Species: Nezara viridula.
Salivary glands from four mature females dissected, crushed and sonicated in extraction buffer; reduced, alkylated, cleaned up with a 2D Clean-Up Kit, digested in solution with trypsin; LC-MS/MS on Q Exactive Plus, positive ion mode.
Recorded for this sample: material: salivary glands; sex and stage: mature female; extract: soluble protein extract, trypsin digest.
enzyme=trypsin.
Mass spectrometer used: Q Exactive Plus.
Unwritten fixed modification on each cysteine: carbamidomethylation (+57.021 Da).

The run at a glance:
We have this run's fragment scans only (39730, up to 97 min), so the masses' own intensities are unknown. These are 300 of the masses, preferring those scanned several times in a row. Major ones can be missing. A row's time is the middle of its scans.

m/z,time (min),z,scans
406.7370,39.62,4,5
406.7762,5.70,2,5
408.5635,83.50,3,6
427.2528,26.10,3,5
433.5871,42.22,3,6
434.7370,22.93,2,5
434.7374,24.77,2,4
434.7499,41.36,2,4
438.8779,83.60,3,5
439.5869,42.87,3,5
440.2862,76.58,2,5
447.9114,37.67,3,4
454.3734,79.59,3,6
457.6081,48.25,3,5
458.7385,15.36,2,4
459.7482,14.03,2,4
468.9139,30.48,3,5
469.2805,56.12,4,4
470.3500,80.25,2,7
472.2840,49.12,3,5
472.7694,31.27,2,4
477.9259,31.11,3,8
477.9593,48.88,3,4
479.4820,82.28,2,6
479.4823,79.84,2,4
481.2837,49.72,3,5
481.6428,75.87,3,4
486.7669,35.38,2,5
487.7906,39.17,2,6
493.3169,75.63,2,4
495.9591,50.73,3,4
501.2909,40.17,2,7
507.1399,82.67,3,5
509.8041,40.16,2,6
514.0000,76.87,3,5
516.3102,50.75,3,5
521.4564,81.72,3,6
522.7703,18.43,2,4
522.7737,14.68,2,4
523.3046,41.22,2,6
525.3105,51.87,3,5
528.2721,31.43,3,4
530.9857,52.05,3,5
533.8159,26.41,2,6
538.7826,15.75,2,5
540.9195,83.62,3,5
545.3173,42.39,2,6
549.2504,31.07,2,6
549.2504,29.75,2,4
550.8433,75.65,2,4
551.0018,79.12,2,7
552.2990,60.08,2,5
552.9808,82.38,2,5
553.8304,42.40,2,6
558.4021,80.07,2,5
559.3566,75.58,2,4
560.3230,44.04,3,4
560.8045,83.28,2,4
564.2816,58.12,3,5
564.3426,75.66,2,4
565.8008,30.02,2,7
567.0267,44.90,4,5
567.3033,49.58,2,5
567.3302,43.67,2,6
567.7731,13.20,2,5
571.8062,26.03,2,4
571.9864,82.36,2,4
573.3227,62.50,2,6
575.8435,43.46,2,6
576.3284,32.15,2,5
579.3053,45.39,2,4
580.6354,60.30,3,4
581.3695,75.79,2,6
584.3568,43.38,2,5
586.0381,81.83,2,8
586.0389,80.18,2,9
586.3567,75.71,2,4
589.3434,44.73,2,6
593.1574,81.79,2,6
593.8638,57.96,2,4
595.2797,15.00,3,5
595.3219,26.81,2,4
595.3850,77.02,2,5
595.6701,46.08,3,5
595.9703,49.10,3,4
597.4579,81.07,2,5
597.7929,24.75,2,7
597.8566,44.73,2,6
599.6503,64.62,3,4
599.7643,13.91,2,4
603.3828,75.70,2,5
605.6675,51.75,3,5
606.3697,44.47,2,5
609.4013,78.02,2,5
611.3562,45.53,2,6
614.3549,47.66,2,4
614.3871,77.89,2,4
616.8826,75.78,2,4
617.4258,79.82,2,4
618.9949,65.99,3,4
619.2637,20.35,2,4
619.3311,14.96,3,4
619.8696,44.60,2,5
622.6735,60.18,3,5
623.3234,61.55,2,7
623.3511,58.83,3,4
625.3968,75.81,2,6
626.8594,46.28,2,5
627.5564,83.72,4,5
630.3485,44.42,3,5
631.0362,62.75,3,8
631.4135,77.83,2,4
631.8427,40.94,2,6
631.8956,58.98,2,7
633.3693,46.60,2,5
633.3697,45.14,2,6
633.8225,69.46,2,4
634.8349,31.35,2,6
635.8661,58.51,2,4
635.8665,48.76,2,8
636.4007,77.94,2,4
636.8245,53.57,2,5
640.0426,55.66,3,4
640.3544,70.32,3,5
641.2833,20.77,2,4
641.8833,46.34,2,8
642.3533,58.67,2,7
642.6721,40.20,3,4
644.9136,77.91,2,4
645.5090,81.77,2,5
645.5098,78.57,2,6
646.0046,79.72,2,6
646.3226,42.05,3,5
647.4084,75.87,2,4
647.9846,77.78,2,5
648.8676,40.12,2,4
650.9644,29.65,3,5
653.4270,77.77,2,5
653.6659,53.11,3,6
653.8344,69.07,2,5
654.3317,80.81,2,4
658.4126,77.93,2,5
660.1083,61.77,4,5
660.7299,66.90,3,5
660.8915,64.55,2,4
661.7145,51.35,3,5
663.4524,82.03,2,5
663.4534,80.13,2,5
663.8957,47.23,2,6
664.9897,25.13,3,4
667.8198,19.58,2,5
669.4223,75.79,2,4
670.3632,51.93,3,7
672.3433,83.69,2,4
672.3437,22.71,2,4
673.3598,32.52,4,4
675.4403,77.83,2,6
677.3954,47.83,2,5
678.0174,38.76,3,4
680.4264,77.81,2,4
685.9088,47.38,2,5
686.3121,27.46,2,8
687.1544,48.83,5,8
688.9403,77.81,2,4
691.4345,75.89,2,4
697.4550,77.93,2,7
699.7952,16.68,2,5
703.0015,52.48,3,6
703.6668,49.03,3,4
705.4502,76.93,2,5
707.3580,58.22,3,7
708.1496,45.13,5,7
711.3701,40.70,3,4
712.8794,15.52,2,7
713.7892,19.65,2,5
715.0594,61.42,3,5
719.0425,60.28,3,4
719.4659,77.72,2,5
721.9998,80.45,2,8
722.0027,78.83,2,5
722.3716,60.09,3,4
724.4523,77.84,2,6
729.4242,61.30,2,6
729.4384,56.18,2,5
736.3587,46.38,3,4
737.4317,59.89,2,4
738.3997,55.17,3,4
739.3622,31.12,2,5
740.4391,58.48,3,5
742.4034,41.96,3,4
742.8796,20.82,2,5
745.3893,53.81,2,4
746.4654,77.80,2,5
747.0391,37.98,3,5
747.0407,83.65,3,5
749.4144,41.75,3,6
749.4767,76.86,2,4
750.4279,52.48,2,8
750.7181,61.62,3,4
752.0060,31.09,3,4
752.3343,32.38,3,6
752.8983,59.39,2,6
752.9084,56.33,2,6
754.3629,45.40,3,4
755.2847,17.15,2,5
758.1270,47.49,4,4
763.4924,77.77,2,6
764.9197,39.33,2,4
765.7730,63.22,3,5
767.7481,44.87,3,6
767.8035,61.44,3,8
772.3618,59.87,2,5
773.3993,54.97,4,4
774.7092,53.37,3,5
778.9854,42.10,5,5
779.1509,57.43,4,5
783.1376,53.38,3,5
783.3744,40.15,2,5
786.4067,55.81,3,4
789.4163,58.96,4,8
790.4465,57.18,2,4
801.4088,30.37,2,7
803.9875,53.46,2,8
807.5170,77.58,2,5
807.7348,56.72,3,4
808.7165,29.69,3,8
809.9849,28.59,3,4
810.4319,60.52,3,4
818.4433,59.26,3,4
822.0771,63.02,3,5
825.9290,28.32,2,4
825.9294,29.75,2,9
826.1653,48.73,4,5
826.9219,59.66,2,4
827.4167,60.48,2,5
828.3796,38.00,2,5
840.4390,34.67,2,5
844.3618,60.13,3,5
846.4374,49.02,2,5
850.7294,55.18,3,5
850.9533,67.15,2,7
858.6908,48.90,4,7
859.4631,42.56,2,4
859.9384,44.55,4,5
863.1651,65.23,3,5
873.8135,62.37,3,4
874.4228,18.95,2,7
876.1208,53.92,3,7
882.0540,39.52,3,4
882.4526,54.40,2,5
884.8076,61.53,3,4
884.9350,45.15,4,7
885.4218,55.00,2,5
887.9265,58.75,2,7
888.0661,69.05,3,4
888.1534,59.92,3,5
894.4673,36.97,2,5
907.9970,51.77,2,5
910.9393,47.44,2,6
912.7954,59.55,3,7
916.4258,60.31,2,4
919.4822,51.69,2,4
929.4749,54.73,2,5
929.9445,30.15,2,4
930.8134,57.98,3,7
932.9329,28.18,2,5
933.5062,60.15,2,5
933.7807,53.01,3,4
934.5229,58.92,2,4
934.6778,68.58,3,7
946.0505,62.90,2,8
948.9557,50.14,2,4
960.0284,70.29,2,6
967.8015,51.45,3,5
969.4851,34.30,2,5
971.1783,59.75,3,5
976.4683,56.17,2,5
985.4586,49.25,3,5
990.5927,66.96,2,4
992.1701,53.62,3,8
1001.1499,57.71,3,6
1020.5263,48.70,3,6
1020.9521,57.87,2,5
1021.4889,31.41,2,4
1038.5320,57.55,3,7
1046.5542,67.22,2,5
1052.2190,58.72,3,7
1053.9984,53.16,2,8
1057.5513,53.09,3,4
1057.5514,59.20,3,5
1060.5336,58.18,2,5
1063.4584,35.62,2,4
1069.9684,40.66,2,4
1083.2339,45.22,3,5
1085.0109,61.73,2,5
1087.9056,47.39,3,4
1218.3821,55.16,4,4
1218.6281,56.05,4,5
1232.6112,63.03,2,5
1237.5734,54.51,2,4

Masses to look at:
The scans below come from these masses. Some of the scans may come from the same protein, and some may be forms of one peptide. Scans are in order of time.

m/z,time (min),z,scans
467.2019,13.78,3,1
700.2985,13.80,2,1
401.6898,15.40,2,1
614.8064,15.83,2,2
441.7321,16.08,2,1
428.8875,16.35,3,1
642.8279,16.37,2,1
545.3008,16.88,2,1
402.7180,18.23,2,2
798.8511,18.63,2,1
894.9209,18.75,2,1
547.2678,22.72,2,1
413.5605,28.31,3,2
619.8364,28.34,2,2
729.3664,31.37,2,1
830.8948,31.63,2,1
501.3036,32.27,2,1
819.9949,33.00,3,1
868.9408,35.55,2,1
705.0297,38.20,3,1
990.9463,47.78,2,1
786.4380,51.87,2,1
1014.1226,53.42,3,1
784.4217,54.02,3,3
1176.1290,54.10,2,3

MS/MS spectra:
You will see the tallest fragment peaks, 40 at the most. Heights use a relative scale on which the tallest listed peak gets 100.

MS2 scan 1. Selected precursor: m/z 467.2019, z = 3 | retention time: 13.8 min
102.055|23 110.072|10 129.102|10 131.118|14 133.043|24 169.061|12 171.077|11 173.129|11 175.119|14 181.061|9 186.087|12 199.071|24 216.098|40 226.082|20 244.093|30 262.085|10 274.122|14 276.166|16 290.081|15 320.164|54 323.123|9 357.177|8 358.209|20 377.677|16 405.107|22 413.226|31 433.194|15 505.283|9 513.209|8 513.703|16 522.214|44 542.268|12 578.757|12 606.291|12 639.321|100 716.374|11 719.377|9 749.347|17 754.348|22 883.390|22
Ions assigned: 175.119 y1, 276.166 y2, 413.226 y3, 542.268 y4, 639.321 y5, 320.164 y5^2, 754.348 y6, 377.677 y6^2, 883.390 y7, 522.214 y8^2, 578.757 y9^2, 244.093 b2, 357.177 b3, 433.194 y7-H2O^2, 513.209 y8-H2O^2, 513.703 y8-NH3^2, 226.082 b2-H2O, 216.098 a2, 262.085 internal CE-CO, 274.122 internal LC, 290.081 internal CE, 405.107 internal CED, 102.055 immonium E, 110.072 immonium H, 133.043 immonium C(cam)
Ranked matches: {"NELCEDPEHTR": 0.99}
Protein: ATP synthase subunit gamma (NEZAVI_LOCUS5392, A0A9P0EBC3)

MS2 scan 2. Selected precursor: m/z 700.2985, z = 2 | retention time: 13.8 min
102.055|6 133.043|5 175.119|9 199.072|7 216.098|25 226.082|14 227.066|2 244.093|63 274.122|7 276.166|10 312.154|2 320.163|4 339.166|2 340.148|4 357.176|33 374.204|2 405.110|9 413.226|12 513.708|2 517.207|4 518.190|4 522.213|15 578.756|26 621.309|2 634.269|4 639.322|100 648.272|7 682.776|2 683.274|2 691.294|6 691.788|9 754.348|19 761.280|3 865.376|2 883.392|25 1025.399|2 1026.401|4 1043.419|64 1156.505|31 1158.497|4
Same neutral mass as scan 1, in a different charge state and at about the same time. Shared peaks include that scan's y2, y3, y5, y5^2, y6, y7, y8^2 and y9^2.
Ions assigned: 175.119 y1, 276.166 y2, 413.226 y3, 639.322 y5, 320.163 y5^2, 754.348 y6, 883.392 y7, 1043.419 y8, 522.213 y8^2, 1156.505 y9, 578.756 y9^2, 244.093 b2, 357.176 b3, 517.207 b4, 761.280 b6, 621.309 y5-H2O, 865.376 y7-H2O, 1025.399 y8-H2O, 1026.401 y8-NH3, 513.708 y8-NH3^2, 634.269 y10-H2O^2, 226.082 b2-H2O, 227.066 b2-NH3, 339.166 b3-H2O, 340.148 b3-NH3, 216.098 a2, 691.294 precursor-H2O^2, 691.788 precursor-NH3^2, 274.122 internal LC, 405.110 internal CED, 518.190 internal LCED, 102.055 immonium E, 133.043 immonium C(cam)
Ranked matches: {"NELCEDPEHTR": 0.99}
Protein: ATP synthase subunit gamma (NEZAVI_LOCUS5392, A0A9P0EBC3)

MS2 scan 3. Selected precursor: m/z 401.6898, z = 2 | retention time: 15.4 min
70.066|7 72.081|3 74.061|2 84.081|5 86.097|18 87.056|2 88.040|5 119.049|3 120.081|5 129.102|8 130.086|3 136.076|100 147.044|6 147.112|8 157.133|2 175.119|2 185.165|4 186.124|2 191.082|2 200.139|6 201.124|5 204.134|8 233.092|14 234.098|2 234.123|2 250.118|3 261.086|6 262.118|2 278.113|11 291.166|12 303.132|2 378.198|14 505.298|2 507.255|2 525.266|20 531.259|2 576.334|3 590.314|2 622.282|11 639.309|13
Ions assigned: 147.112 y1, 204.134 y2, 291.166 y3, 378.198 y4, 525.266 y5, 639.309 y6, 278.113 b2, 129.102 y1-H2O, 130.086 y1-NH3, 186.124 y2-H2O, 507.255 y5-H2O, 622.282 y6-NH3, 261.086 b2-NH3, 250.118 a2, 234.123 internal NF-CO, 262.118 internal NF, 84.081 immonium K-NH3, 87.056 immonium N, 120.081 immonium F, 136.076 immonium Y
Ranked matches: {"YNFSSGK": 0.99}
Protein: ATP synthase subunit gamma (NEZAVI_LOCUS5392, A0A9P0EBC3)

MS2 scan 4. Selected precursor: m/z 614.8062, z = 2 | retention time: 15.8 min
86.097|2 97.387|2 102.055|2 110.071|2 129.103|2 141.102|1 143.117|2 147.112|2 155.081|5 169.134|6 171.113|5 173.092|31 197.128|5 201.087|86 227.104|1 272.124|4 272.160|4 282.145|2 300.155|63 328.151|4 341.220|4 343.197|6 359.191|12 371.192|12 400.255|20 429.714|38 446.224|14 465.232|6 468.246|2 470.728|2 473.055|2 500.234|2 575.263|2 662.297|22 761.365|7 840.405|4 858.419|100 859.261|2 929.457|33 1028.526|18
Ions assigned: 147.112 y1, 359.191 y3, 446.224 y4, 575.263 y5, 662.297 y6, 761.365 y7, 858.419 y8, 429.714 y8^2, 929.457 y9, 465.232 y9^2, 1028.526 y10, 201.087 b2, 300.155 b3, 371.192 b4, 468.246 b5, 129.103 y1-H2O, 840.405 y8-H2O, 282.145 b3-H2O, 173.092 a2, 272.160 a3, 343.197 a4, 143.117 internal VA-CO, 169.134 internal PV-CO, 171.113 internal VA, 197.128 internal PV, 500.234 internal PVSES, 102.055 immonium E
Ranked matches: {"AEVAPVSESPDK": 0.99}
Protein: ATP synthase subunit gamma (NEZAVI_LOCUS5392, A0A9P0EBC3)

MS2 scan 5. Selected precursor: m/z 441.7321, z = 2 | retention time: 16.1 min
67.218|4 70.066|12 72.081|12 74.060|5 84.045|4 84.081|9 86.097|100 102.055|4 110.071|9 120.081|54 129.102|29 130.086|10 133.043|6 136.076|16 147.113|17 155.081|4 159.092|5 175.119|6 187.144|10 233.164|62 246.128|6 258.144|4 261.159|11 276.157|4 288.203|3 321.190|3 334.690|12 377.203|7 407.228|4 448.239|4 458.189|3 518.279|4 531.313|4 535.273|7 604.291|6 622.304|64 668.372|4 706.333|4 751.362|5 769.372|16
Ions assigned: 147.113 y1, 276.157 y2, 377.203 y3, 448.239 y4, 535.273 y5, 622.304 y6, 769.372 y7, 261.159 b2, 129.102 y1-H2O, 130.086 y1-NH3, 258.144 y2-H2O, 604.291 y6-H2O, 751.362 y7-H2O, 233.164 a2, 74.060 immonium T, 84.045 immonium E-H2O, 84.081 immonium K-NH3, 86.097 immonium L/I, 102.055 immonium E, 120.081 immonium F
Ranked matches: {"LFSSATEK": 0.99}
Protein: Contactin (NEZAVI_LOCUS3343, A0A9P0E9G8)

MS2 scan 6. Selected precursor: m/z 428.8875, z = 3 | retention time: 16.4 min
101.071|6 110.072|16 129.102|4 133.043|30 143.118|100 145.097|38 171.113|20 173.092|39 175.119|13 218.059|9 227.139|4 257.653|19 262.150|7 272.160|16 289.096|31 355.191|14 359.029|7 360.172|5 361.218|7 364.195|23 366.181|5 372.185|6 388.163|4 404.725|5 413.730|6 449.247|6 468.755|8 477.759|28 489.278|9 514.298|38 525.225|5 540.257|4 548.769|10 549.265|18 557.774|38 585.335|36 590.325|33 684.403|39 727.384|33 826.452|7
Ions assigned: 175.119 y1, 262.150 y2, 361.218 y3, 489.278 y4, 590.325 y5, 727.384 y6, 364.195 y6^2, 826.452 y7, 413.730 y7^2, 449.247 y8^2, 477.759 y9^2, 557.774 y10^2, 372.185 y10^3, 171.113 b2, 388.163 b4, 355.191 y6-H2O^2, 404.725 y7-H2O^2, 468.755 y9-H2O^2, 548.769 y10-H2O^2, 549.265 y10-NH3^2, 540.257 b6-H2O, 143.118 a2, 360.172 a4, 218.059 internal CG, 289.096 internal CGA, 101.071 immonium Q, 110.072 immonium H, 133.043 immonium C(cam)
Ranked matches: {"GLCGAVHTQVSR": 0.99}
Protein: ATP synthase subunit gamma (NEZAVI_LOCUS5392, A0A9P0EBC3)
Likely co-fragmented peptide: TAVAPIER (2+, m/z 428.75): 173.092 b2, 272.160 b3, 514.298 y4, 585.335 y5, 684.403 y6

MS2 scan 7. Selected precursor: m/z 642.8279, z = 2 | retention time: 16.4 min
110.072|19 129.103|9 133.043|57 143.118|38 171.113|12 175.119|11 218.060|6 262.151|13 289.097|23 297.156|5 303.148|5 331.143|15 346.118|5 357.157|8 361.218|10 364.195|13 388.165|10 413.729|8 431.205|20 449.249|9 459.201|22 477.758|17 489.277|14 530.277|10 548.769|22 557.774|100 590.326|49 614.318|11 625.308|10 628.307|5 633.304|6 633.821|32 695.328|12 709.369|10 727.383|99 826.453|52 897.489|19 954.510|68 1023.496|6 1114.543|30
Same neutral mass as scan 6, at another charge and at about the same time. Recurring here: scan 6's y5, y6, y6^2, y7, y7^2, y8^2, y9^2 and y10^2.
Ions assigned: 175.119 y1, 262.151 y2, 361.218 y3, 489.277 y4, 590.326 y5, 727.383 y6, 364.195 y6^2, 826.453 y7, 413.729 y7^2, 897.489 y8, 449.249 y8^2, 954.510 y9, 477.758 y9^2, 1114.543 y10, 557.774 y10^2, 614.318 y11^2, 171.113 b2, 331.143 b3, 388.165 b4, 459.201 b5, 695.328 b7, 1023.496 b10, 709.369 y6-H2O, 548.769 y10-H2O^2, 143.118 a2, 303.148 a3, 431.205 a5, 633.821 precursor-H2O^2, 218.060 internal CG, 289.097 internal CGA, 110.072 immonium H, 133.043 immonium C(cam)
Ranked matches: {"GLCGAVHTQVSR": 0.99}
Protein: ATP synthase subunit gamma (NEZAVI_LOCUS5392, A0A9P0EBC3)

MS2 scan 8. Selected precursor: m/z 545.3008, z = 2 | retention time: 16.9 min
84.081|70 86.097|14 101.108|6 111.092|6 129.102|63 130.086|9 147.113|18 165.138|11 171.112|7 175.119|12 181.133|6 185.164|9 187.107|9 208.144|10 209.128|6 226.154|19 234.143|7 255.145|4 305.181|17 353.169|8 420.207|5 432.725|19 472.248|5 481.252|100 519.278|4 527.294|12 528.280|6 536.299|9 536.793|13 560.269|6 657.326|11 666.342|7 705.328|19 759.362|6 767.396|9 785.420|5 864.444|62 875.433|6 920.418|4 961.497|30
Ions assigned: 147.113 y1, 234.143 y2, 305.181 y3, 420.207 y4, 519.278 y5, 666.342 y6, 767.396 y7, 864.444 y8, 432.725 y8^2, 961.497 y9, 481.252 y9^2, 226.154 b2, 785.420 b7, 472.248 b9^2, 129.102 y1-H2O, 130.086 y1-NH3, 208.144 b2-H2O, 209.128 b2-NH3, 101.108 a1, 536.299 precursor-H2O^2, 536.793 precursor-NH3^2, 560.269 internal PTFVD, 657.326 internal PPTFVD, 84.081 immonium K-NH3
Ranked matches: {"KPPTFVDASK": 0.99}
Protein: ATP synthase subunit gamma (NEZAVI_LOCUS5392, A0A9P0EBC3)

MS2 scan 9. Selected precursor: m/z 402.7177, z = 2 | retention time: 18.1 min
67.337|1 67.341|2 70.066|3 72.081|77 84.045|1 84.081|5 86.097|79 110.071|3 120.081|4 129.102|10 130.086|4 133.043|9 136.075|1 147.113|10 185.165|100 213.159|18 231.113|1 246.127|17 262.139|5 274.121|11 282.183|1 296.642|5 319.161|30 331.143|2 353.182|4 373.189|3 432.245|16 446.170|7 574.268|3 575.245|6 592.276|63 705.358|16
Ions assigned: 147.113 y1, 262.139 y2, 319.161 y3, 432.245 y4, 592.276 y5, 296.642 y5^2, 705.358 y6, 353.182 y6^2, 213.159 b2, 373.189 b3, 129.102 y1-H2O, 130.086 y1-NH3, 574.268 y5-H2O, 575.245 y5-NH3, 185.165 a2, 246.127 internal IC-CO, 274.121 internal IC, 331.143 internal CIG, 446.170 internal CIGD, 72.081 immonium V, 84.081 immonium K-NH3, 86.097 immonium L/I, 133.043 immonium C(cam)
Ranked matches: {"VICIGDK": 0.99}
Protein: ATP synthase subunit gamma (NEZAVI_LOCUS5392, A0A9P0EBC3)

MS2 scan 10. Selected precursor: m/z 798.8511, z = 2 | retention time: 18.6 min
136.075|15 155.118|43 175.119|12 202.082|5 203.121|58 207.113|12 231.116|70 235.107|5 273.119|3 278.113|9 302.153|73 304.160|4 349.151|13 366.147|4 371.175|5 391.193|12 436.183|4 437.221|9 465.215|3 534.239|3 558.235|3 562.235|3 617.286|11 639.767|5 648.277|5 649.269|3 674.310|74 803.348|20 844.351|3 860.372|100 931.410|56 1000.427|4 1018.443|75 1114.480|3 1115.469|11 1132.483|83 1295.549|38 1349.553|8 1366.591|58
Ions assigned: 175.119 y1, 304.160 y2, 391.193 y3, 617.286 y5, 674.310 y6, 803.348 y7, 860.372 y8, 931.410 y9, 1018.443 y10, 1132.483 y11, 1295.549 y12, 648.277 y12^2, 1366.591 y13, 231.116 b2, 302.153 b3, 465.215 b4, 1000.427 y10-H2O, 1114.480 y11-H2O, 558.235 y11-NH3^2, 639.767 y12-NH3^2, 1349.553 y13-NH3, 562.235 b5-NH3, 649.269 b6-NH3, 203.121 a2, 437.221 a4, 202.082 internal NS, 207.113 internal AY-CO, 235.107 internal AY, 273.119 internal NSA, 278.113 internal YN, 349.151 internal AYN, 366.147 internal MAY, 436.183 internal AYNS, 136.075 immonium Y
Ranked matches: {"VMAYNSAGEGPESER": 0.99}
Protein: Contactin (NEZAVI_LOCUS3343, A0A9P0E9G8)

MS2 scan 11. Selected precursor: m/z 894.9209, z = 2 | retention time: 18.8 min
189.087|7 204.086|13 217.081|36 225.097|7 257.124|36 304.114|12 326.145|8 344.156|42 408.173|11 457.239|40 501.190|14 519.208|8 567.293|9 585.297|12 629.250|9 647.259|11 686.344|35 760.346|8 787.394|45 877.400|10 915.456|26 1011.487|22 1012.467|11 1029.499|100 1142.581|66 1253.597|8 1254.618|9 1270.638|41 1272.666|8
Ions assigned: 257.124 y2, 344.156 y3, 457.239 y4, 585.297 y5, 686.344 y6, 787.394 y7, 915.456 y8, 1029.499 y9, 1142.581 y10, 1270.638 y11, 217.081 b2, 304.114 b3, 519.208 b5, 647.259 b6, 760.346 b7, 326.145 y3-H2O, 567.293 y5-H2O, 1011.487 y9-H2O, 1012.467 y9-NH3, 1253.597 y11-NH3, 501.190 b5-H2O, 629.250 b6-H2O, 189.087 a2, 225.097 internal SH
Ranked matches: {"SESSQQLNQTTQLSHT": 0.99}
Protein: BAG domain-containing protein (NEZAVI_LOCUS424, A0A9P0GZ79)

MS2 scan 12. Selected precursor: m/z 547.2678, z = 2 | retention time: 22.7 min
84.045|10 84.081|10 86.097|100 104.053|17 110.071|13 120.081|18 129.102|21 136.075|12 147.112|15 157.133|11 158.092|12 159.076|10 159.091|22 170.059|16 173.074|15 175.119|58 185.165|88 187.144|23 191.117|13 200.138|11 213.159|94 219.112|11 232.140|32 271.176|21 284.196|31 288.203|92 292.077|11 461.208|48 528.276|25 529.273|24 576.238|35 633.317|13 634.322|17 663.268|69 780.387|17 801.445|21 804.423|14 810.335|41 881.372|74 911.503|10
Ions assigned: 175.119 y1, 232.140 y2, 461.208 y5, 576.238 y6, 663.268 y7, 810.335 y8, 881.372 y9, 213.159 b2, 284.196 b3, 633.317 b6, 158.092 y1-NH3, 185.165 a2, 191.117 internal AF-CO, 219.112 internal AF, 86.097 immonium L/I, 120.081 immonium F
Ranked matches: {"VLAFSN[+0.9840]GGDGR": 0.99}
Protein: Contactin (NEZAVI_LOCUS3343, A0A9P0E9G8)

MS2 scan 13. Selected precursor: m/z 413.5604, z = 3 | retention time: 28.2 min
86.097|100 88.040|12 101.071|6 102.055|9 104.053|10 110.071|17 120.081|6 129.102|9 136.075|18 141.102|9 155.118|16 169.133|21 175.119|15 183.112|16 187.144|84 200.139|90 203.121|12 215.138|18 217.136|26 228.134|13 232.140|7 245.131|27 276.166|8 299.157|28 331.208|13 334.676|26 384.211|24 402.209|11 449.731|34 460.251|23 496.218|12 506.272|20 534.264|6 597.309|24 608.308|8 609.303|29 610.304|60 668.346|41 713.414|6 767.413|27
Ions assigned: 175.119 y1, 232.140 y2, 331.208 y3, 460.251 y4, 597.309 y5, 299.157 y5^2, 668.346 y6, 334.676 y6^2, 767.413 y7, 384.211 y7^2, 449.731 y8^2, 506.272 y9^2, 228.134 b2, 200.139 a2, 217.136 internal LM-CO, 245.131 internal LM, 86.097 immonium L/I, 102.055 immonium E, 104.053 immonium M, 110.071 immonium H
Ranked matches: {"NILMVAHEVGR": 0.99}
Protein: ATP synthase subunit gamma (NEZAVI_LOCUS5392, A0A9P0EBC3)

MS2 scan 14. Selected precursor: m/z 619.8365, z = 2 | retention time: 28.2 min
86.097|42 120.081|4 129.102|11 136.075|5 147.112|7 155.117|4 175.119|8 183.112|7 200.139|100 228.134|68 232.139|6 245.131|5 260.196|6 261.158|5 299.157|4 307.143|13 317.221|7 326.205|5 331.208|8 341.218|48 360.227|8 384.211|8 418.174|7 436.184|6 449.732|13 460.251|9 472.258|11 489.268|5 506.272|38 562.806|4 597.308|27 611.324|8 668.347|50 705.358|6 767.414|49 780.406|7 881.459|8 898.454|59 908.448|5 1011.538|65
Same neutral mass as scan 13, at another charge and at about the same time. The peaks in common include that scan's y4, y5, y5^2, y6, y7, y7^2, y8^2 and y9^2.
Ions assigned: 175.119 y1, 232.139 y2, 331.208 y3, 460.251 y4, 597.308 y5, 299.157 y5^2, 668.347 y6, 767.414 y7, 384.211 y7^2, 898.454 y8, 449.732 y8^2, 1011.538 y9, 506.272 y9^2, 228.134 b2, 341.218 b3, 472.258 b4, 200.139 a2, 611.324 precursor-NH3^2, 245.131 internal LM, 86.097 immonium L/I
Ranked matches: {"NILMVAHEVGR": 0.99}
Protein: ATP synthase subunit gamma (NEZAVI_LOCUS5392, A0A9P0EBC3)

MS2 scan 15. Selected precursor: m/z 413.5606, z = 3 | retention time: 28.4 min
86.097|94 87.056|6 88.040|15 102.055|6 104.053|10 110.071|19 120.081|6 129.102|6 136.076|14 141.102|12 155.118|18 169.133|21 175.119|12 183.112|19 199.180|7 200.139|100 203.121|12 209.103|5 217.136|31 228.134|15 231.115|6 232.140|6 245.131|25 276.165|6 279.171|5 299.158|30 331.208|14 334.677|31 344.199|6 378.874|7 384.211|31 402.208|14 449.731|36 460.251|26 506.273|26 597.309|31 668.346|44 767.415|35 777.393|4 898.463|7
The same precursor as scan 13 and at about the same time. Shared peaks include scan 13's y5, y5^2, y6, y6^2, y7, y7^2, y8^2 and y9^2.
Ions assigned: 175.119 y1, 232.140 y2, 331.208 y3, 460.251 y4, 597.309 y5, 299.158 y5^2, 668.346 y6, 334.677 y6^2, 767.415 y7, 384.211 y7^2, 898.463 y8, 449.731 y8^2, 506.273 y9^2, 228.134 b2, 87.056 a1, 200.139 a2, 203.121 internal MV-CO, 209.103 internal AH, 217.136 internal LM-CO, 231.115 internal MV, 245.131 internal LM, 344.199 internal LMV, 86.097 immonium L/I, 102.055 immonium E, 104.053 immonium M, 110.071 immonium H
Ranked matches: {"NILMVAHEVGR": 0.99}
Protein: ATP synthase subunit gamma (NEZAVI_LOCUS5392, A0A9P0EBC3)

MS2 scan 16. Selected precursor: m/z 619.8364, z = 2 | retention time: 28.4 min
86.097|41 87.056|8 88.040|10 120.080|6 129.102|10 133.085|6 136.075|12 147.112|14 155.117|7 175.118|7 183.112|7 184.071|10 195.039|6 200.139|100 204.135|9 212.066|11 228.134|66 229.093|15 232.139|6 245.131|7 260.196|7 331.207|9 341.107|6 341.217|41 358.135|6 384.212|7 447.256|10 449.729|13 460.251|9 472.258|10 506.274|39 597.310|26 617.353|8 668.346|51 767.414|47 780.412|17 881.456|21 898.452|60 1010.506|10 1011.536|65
The same precursor as scan 14 and at about the same time. The peaks in common include scan 14's y5, y6, y7, y7^2, y8, y8^2, y9 and y9^2.
Ions assigned: 175.118 y1, 232.139 y2, 331.207 y3, 460.251 y4, 597.310 y5, 668.346 y6, 767.414 y7, 384.212 y7^2, 898.452 y8, 449.729 y8^2, 1011.536 y9, 506.274 y9^2, 228.134 b2, 341.217 b3, 472.258 b4, 87.056 a1, 200.139 a2, 245.131 internal LM, 86.097 immonium L/I
Ranked matches: {"NILMVAHEVGR": 0.99}
Protein: ATP synthase subunit gamma (NEZAVI_LOCUS5392, A0A9P0EBC3)

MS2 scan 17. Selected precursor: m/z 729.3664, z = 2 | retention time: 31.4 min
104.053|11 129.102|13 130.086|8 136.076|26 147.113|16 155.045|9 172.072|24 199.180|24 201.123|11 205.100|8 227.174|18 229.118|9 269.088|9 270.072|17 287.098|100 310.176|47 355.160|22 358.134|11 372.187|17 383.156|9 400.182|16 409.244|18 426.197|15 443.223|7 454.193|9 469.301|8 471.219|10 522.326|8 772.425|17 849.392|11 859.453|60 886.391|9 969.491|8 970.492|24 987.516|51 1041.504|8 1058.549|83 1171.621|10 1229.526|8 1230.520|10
Ions assigned: 147.113 y1, 310.176 y2, 409.244 y3, 522.326 y4, 772.425 y6, 859.453 y7, 987.516 y8, 1058.549 y9, 1171.621 y10, 172.072 b2, 287.098 b3, 400.182 b4, 471.219 b5, 129.102 y1-H2O, 130.086 y1-NH3, 970.492 y8-NH3, 155.045 b2-NH3, 269.088 b3-H2O, 270.072 b3-NH3, 383.156 b4-NH3, 454.193 b5-NH3, 372.187 a4, 443.223 a5, 201.123 internal DL-CO, 229.118 internal DL, 136.076 immonium Y
Ranked matches: {"GNDLAQSSYLVYK": 0.99}
Protein: Contactin (NEZAVI_LOCUS3343, A0A9P0E9G8)

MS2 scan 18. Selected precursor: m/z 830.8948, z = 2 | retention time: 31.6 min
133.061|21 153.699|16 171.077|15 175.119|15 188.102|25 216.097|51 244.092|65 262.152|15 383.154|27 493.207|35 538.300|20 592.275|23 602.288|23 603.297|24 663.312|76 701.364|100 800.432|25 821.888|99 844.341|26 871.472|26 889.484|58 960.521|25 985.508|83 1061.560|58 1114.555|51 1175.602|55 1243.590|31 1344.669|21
Ions assigned: 175.119 y1, 262.152 y2, 538.300 y4, 701.364 y5, 800.432 y6, 871.472 y7, 985.508 y8, 1114.555 y9, 1243.590 y10, 1344.669 y11, 216.097 b2, 844.341 b8-NH3, 188.102 a2, 821.888 precursor-H2O^2, 244.092 internal EN
Ranked matches: {"QSTTEENAVYYLSR": 0.99}
Protein: Contactin (NEZAVI_LOCUS3343, A0A9P0E9G8)

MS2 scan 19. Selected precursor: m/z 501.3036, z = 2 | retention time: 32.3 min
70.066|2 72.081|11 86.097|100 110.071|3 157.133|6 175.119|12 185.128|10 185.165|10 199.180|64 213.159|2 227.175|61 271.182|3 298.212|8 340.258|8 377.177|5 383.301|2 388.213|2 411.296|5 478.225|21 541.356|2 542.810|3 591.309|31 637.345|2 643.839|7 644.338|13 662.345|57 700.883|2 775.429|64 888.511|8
Ions assigned: 175.119 y1, 377.177 y3, 478.225 y4, 591.309 y5, 662.345 y6, 775.429 y7, 888.511 y8, 227.175 b2, 340.258 b3, 411.296 b4, 644.338 y6-H2O, 199.180 a2, 383.301 a4, 157.133 internal IA-CO, 185.128 internal IA, 298.212 internal LIA, 86.097 immonium L/I
Ranked matches: {"ILIALTSDR": 0.99}
Protein: ATP synthase subunit gamma (NEZAVI_LOCUS5392, A0A9P0EBC3)

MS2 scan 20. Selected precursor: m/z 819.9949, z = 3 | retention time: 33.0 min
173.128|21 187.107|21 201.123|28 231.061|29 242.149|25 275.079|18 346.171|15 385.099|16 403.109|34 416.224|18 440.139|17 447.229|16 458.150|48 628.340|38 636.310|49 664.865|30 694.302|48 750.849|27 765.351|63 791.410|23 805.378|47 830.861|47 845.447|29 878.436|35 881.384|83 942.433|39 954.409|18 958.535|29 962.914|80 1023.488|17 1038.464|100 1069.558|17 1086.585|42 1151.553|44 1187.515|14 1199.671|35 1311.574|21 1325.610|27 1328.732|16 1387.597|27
Ions assigned: 447.229 y4, 805.378 y8, 942.433 y9, 1187.515 y11, 1387.597 y13, 694.302 y13^2, 750.849 y14^2, 830.861 y15^2, 881.384 y16^2, 962.914 y17^2, 231.061 b2, 403.109 b4, 954.409 y17-NH3^2, 385.099 b4-H2O
Ranked matches: {"DDDGMYTCIAENMHGTAESQGR": 0.99}
Protein: Contactin (NEZAVI_LOCUS3343, A0A9P0E9G8)

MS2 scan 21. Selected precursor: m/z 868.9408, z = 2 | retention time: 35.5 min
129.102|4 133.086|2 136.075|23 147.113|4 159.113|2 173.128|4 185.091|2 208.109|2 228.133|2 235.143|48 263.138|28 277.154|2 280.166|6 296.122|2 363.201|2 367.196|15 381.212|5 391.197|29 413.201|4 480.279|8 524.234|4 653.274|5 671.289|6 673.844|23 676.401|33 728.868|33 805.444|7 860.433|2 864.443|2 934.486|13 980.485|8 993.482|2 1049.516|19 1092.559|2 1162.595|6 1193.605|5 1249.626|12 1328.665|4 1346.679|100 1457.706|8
Ions assigned: 147.113 y1, 367.196 y3, 480.279 y4, 676.401 y6, 805.444 y7, 934.486 y8, 1049.516 y9, 1162.595 y10, 1249.626 y11, 1346.679 y12, 673.844 y12^2, 263.138 b2, 391.197 b3, 129.102 y1-H2O, 1328.665 y12-H2O, 1457.706 y13-NH3, 728.868 y13-H2O^2, 235.143 a2, 363.201 a3, 860.433 precursor-NH3^2, 185.091 internal PS, 228.133 internal VQ, 413.201 internal PSLD, 671.289 internal PSLDEE, 136.075 immonium Y
Ranked matches: {"YVQPSLDEEPVIGYK": 0.99}
Protein: Contactin (NEZAVI_LOCUS3343, A0A9P0E9G8)

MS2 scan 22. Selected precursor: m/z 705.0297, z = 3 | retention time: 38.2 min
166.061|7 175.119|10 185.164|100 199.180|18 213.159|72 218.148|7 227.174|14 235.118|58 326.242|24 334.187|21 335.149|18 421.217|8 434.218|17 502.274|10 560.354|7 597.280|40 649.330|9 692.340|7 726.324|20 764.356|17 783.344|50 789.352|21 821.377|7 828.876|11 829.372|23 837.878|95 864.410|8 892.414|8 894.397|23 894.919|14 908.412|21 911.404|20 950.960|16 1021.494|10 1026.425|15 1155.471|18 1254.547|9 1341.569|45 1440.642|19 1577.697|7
Ions assigned: 175.119 y1, 335.149 y2, 434.218 y3, 597.280 y4, 726.324 y5, 783.344 y6, 911.404 y7, 1026.425 y8, 1155.471 y9, 1254.547 y10, 1341.569 y11, 1440.642 y12, 1577.697 y13, 789.352 y13^2, 837.878 y14^2, 950.960 y16^2, 213.159 b2, 326.242 b3, 828.876 y14-H2O^2, 829.372 y14-NH3^2, 185.164 a2, 199.180 internal LI-CO, 227.174 internal LI, 235.118 internal PH, 334.187 internal PHV, 421.217 internal PHVS, 649.330 internal PHVSVE
Ranked matches: {"VLIIPHVSVEDQGEYVCR": 0.99}
Protein: Contactin (NEZAVI_LOCUS3343, A0A9P0E9G8)

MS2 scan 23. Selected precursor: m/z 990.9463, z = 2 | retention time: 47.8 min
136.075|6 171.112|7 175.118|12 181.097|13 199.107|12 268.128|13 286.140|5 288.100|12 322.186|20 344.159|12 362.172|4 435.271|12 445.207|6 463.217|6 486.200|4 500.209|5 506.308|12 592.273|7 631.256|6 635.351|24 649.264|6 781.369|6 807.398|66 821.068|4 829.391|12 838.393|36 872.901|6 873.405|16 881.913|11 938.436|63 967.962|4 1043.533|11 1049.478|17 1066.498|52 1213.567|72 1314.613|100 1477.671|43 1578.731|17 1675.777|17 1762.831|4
Ions assigned: 175.118 y1, 322.186 y2, 435.271 y3, 506.308 y4, 635.351 y5, 807.398 y7, 938.436 y8, 1066.498 y9, 1213.567 y10, 1314.613 y11, 1477.671 y12, 1578.731 y13, 1675.777 y14, 838.393 y14^2, 881.913 y15^2, 1049.478 y9-NH3, 829.391 y14-H2O^2, 872.901 y15-H2O^2, 288.100 b3-H2O, 486.200 b5-H2O, 649.264 b6-H2O, 171.112 internal PT-CO, 181.097 internal PT-H2O, 199.107 internal PT, 268.128 internal SPT-H2O, 286.140 internal SPT, 344.159 internal PTY-H2O, 362.172 internal PTY, 463.217 internal PTYT, 136.075 immonium Y
Ranked matches: {"MSSPTYTFQMGDEALFR": 0.99}
Protein: Contactin (NEZAVI_LOCUS3343, A0A9P0E9G8)

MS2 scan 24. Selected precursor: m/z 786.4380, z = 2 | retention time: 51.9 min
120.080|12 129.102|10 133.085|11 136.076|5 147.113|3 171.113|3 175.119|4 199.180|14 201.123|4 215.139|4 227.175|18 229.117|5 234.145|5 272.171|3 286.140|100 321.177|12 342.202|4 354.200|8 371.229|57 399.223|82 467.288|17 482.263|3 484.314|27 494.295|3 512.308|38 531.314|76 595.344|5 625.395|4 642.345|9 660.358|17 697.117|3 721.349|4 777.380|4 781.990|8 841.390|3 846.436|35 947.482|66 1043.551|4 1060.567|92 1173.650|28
Ions assigned: 147.113 y1, 234.145 y2, 321.177 y3, 531.314 y5, 660.358 y6, 846.436 y7, 947.482 y8, 1060.567 y9, 1173.650 y10, 171.113 b2, 286.140 b3, 399.223 b4, 512.308 b5, 625.395 b6, 129.102 y1-H2O, 642.345 y6-H2O, 494.295 b5-H2O, 371.229 a4, 484.314 a5, 199.180 internal LI-CO, 201.123 internal LS, 215.139 internal IT, 227.175 internal LI, 229.117 internal DL, 342.202 internal DLI
Ranked matches: {"IGDLIITWEPLSSK": 0.99}
Protein: Contactin (NEZAVI_LOCUS3343, A0A9P0E9G8)

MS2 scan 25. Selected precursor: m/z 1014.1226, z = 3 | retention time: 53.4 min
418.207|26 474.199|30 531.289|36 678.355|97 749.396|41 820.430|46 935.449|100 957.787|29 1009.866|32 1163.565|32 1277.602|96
Ions assigned: 418.207 y3, 531.289 y4, 678.355 y5, 749.396 y6, 820.430 y7, 935.449 y8, 1163.565 y10, 1277.602 y11
Ranked matches: {"QQSPDYWINDGDGSSLNDLDAAFLNER": 0.90}
Protein: Contactin (NEZAVI_LOCUS3343, A0A9P0E9G8)

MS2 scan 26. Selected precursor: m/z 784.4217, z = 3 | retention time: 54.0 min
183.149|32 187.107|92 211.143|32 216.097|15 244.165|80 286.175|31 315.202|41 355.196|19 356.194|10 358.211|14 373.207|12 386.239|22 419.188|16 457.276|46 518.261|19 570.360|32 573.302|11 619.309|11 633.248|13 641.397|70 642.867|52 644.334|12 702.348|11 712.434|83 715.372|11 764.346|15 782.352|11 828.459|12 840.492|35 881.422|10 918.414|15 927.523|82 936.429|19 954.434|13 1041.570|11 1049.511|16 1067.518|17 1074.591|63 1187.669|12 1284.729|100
Ions assigned: 244.165 y2, 315.202 y3, 386.239 y4, 457.276 y5, 570.360 y6, 641.397 y7, 712.434 y8, 840.492 y9, 927.523 y10, 1074.591 y11, 1187.669 y12, 1284.729 y13, 642.867 y13^2, 187.107 b2, 286.175 b3, 373.207 b4, 954.434 b9, 1067.518 b10, 355.196 b4-H2O, 518.261 b5-H2O, 619.309 b6-H2O, 936.429 b9-H2O, 1049.511 b10-H2O, 183.149 internal LP-CO, 211.143 internal LP, 216.097 internal SQ, 358.211 internal PLF, 573.302 internal PLFSQ, 644.334 internal PLFSQA
Ranked matches: {"SVVSYTTSELPLFSQAAIAAAPK": 0.99}
Protein: ATP synthase subunit gamma (NEZAVI_LOCUS5392, A0A9P0EBC3)

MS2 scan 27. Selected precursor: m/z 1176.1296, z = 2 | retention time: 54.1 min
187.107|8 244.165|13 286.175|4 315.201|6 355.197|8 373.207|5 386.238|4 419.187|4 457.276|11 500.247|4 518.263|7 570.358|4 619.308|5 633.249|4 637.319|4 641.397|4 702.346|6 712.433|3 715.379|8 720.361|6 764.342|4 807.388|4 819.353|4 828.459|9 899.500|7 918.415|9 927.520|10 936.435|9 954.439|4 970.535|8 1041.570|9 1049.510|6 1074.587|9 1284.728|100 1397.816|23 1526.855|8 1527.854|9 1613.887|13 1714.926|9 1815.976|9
The same neutral mass as scan 26, at another charge and at about the same time. Shared peaks include scan 26's y4, y5, y6, y7, y8, y10, y11 and y13.
Ions assigned: 244.165 y2, 315.201 y3, 386.238 y4, 457.276 y5, 570.358 y6, 641.397 y7, 712.433 y8, 927.520 y10, 1074.587 y11, 1284.728 y13, 1397.816 y14, 1526.855 y15, 1613.887 y16, 1714.926 y17, 1815.976 y18, 187.107 b2, 286.175 b3, 373.207 b4, 637.319 b6, 954.439 b9, 355.197 b4-H2O, 518.263 b5-H2O, 619.308 b6-H2O, 720.361 b7-H2O, 807.388 b8-H2O, 936.435 b9-H2O, 1049.510 b10-H2O, 1527.854 y15 M+1
Ranked matches: {"SVVSYTTSELPLFSQAAIAAAPK": 0.99}
Protein: ATP synthase subunit gamma (NEZAVI_LOCUS5392, A0A9P0EBC3)

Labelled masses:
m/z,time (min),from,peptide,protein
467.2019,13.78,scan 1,NELCEDPEHTR,ATP synthase subunit gamma (A0A9P0EBC3)
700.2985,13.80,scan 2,NELCEDPEHTR,ATP synthase subunit gamma (A0A9P0EBC3)
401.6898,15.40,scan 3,YNFSSGK,ATP synthase subunit gamma (A0A9P0EBC3)
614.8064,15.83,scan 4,AEVAPVSESPDK,ATP synthase subunit gamma (A0A9P0EBC3)
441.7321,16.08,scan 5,LFSSATEK,Contactin (A0A9P0E9G8)
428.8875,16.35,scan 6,GLCGAVHTQVSR,ATP synthase subunit gamma (A0A9P0EBC3)
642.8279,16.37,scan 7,GLCGAVHTQVSR,ATP synthase subunit gamma (A0A9P0EBC3)
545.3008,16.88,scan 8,KPPTFVDASK,ATP synthase subunit gamma (A0A9P0EBC3)
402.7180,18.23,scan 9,VICIGDK,ATP synthase subunit gamma (A0A9P0EBC3)
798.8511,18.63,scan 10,VMAYNSAGEGPESER,Contactin (A0A9P0E9G8)
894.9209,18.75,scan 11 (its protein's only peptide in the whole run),SESSQQLNQTTQLSHT,BAG domain-containing protein (A0A9P0GZ79) (rests on one peptide)
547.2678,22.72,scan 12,VLAFSN[+0.9840]GGDGR,Contactin (A0A9P0E9G8)
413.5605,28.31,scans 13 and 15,NILMVAHEVGR,ATP synthase subunit gamma (A0A9P0EBC3)
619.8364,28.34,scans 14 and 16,NILMVAHEVGR,ATP synthase subunit gamma (A0A9P0EBC3)
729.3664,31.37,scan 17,GNDLAQSSYLVYK,Contactin (A0A9P0E9G8)
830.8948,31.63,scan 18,QSTTEENAVYYLSR,Contactin (A0A9P0E9G8)
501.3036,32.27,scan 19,ILIALTSDR,ATP synthase subunit gamma (A0A9P0EBC3)
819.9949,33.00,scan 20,DDDGMYTCIAENMHGTAESQGR,Contactin (A0A9P0E9G8)
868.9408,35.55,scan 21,YVQPSLDEEPVIGYK,Contactin (A0A9P0E9G8)
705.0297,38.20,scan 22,VLIIPHVSVEDQGEYVCR,Contactin (A0A9P0E9G8)
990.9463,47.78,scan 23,MSSPTYTFQMGDEALFR,Contactin (A0A9P0E9G8)
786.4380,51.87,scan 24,IGDLIITWEPLSSK,Contactin (A0A9P0E9G8)
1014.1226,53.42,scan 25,QQSPDYWINDGDGSSLNDLDAAFLNER,Contactin (A0A9P0E9G8)
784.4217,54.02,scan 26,SVVSYTTSELPLFSQAAIAAAPK,ATP synthase subunit gamma (A0A9P0EBC3)
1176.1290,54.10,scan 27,SVVSYTTSELPLFSQAAIAAAPK,ATP synthase subunit gamma (A0A9P0EBC3)

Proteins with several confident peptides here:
- Scans 1, 2, 3, 4, 6, 7, 8, 9, 13, 14, 15, 16, 19, 26 and 27: 9 peptides of ATP synthase subunit gamma (NEZAVI_LOCUS5392, A0A9P0EBC3). These scans cover residues 76-108, 112-129, 141-161, 169-175 and 183-205 of its 289 residues.
- Scans 5, 10, 12, 17, 18, 20, 21, 22, 23, 24 and 25: 11 peptides of Contactin (NEZAVI_LOCUS3343, A0A9P0E9G8). These scans cover residues 98-137, 455-472, 654-675, 725-732, 899-912, 1035-1048, 1069-1083, 1116-1130 and 1171-1198 of its 1222 residues.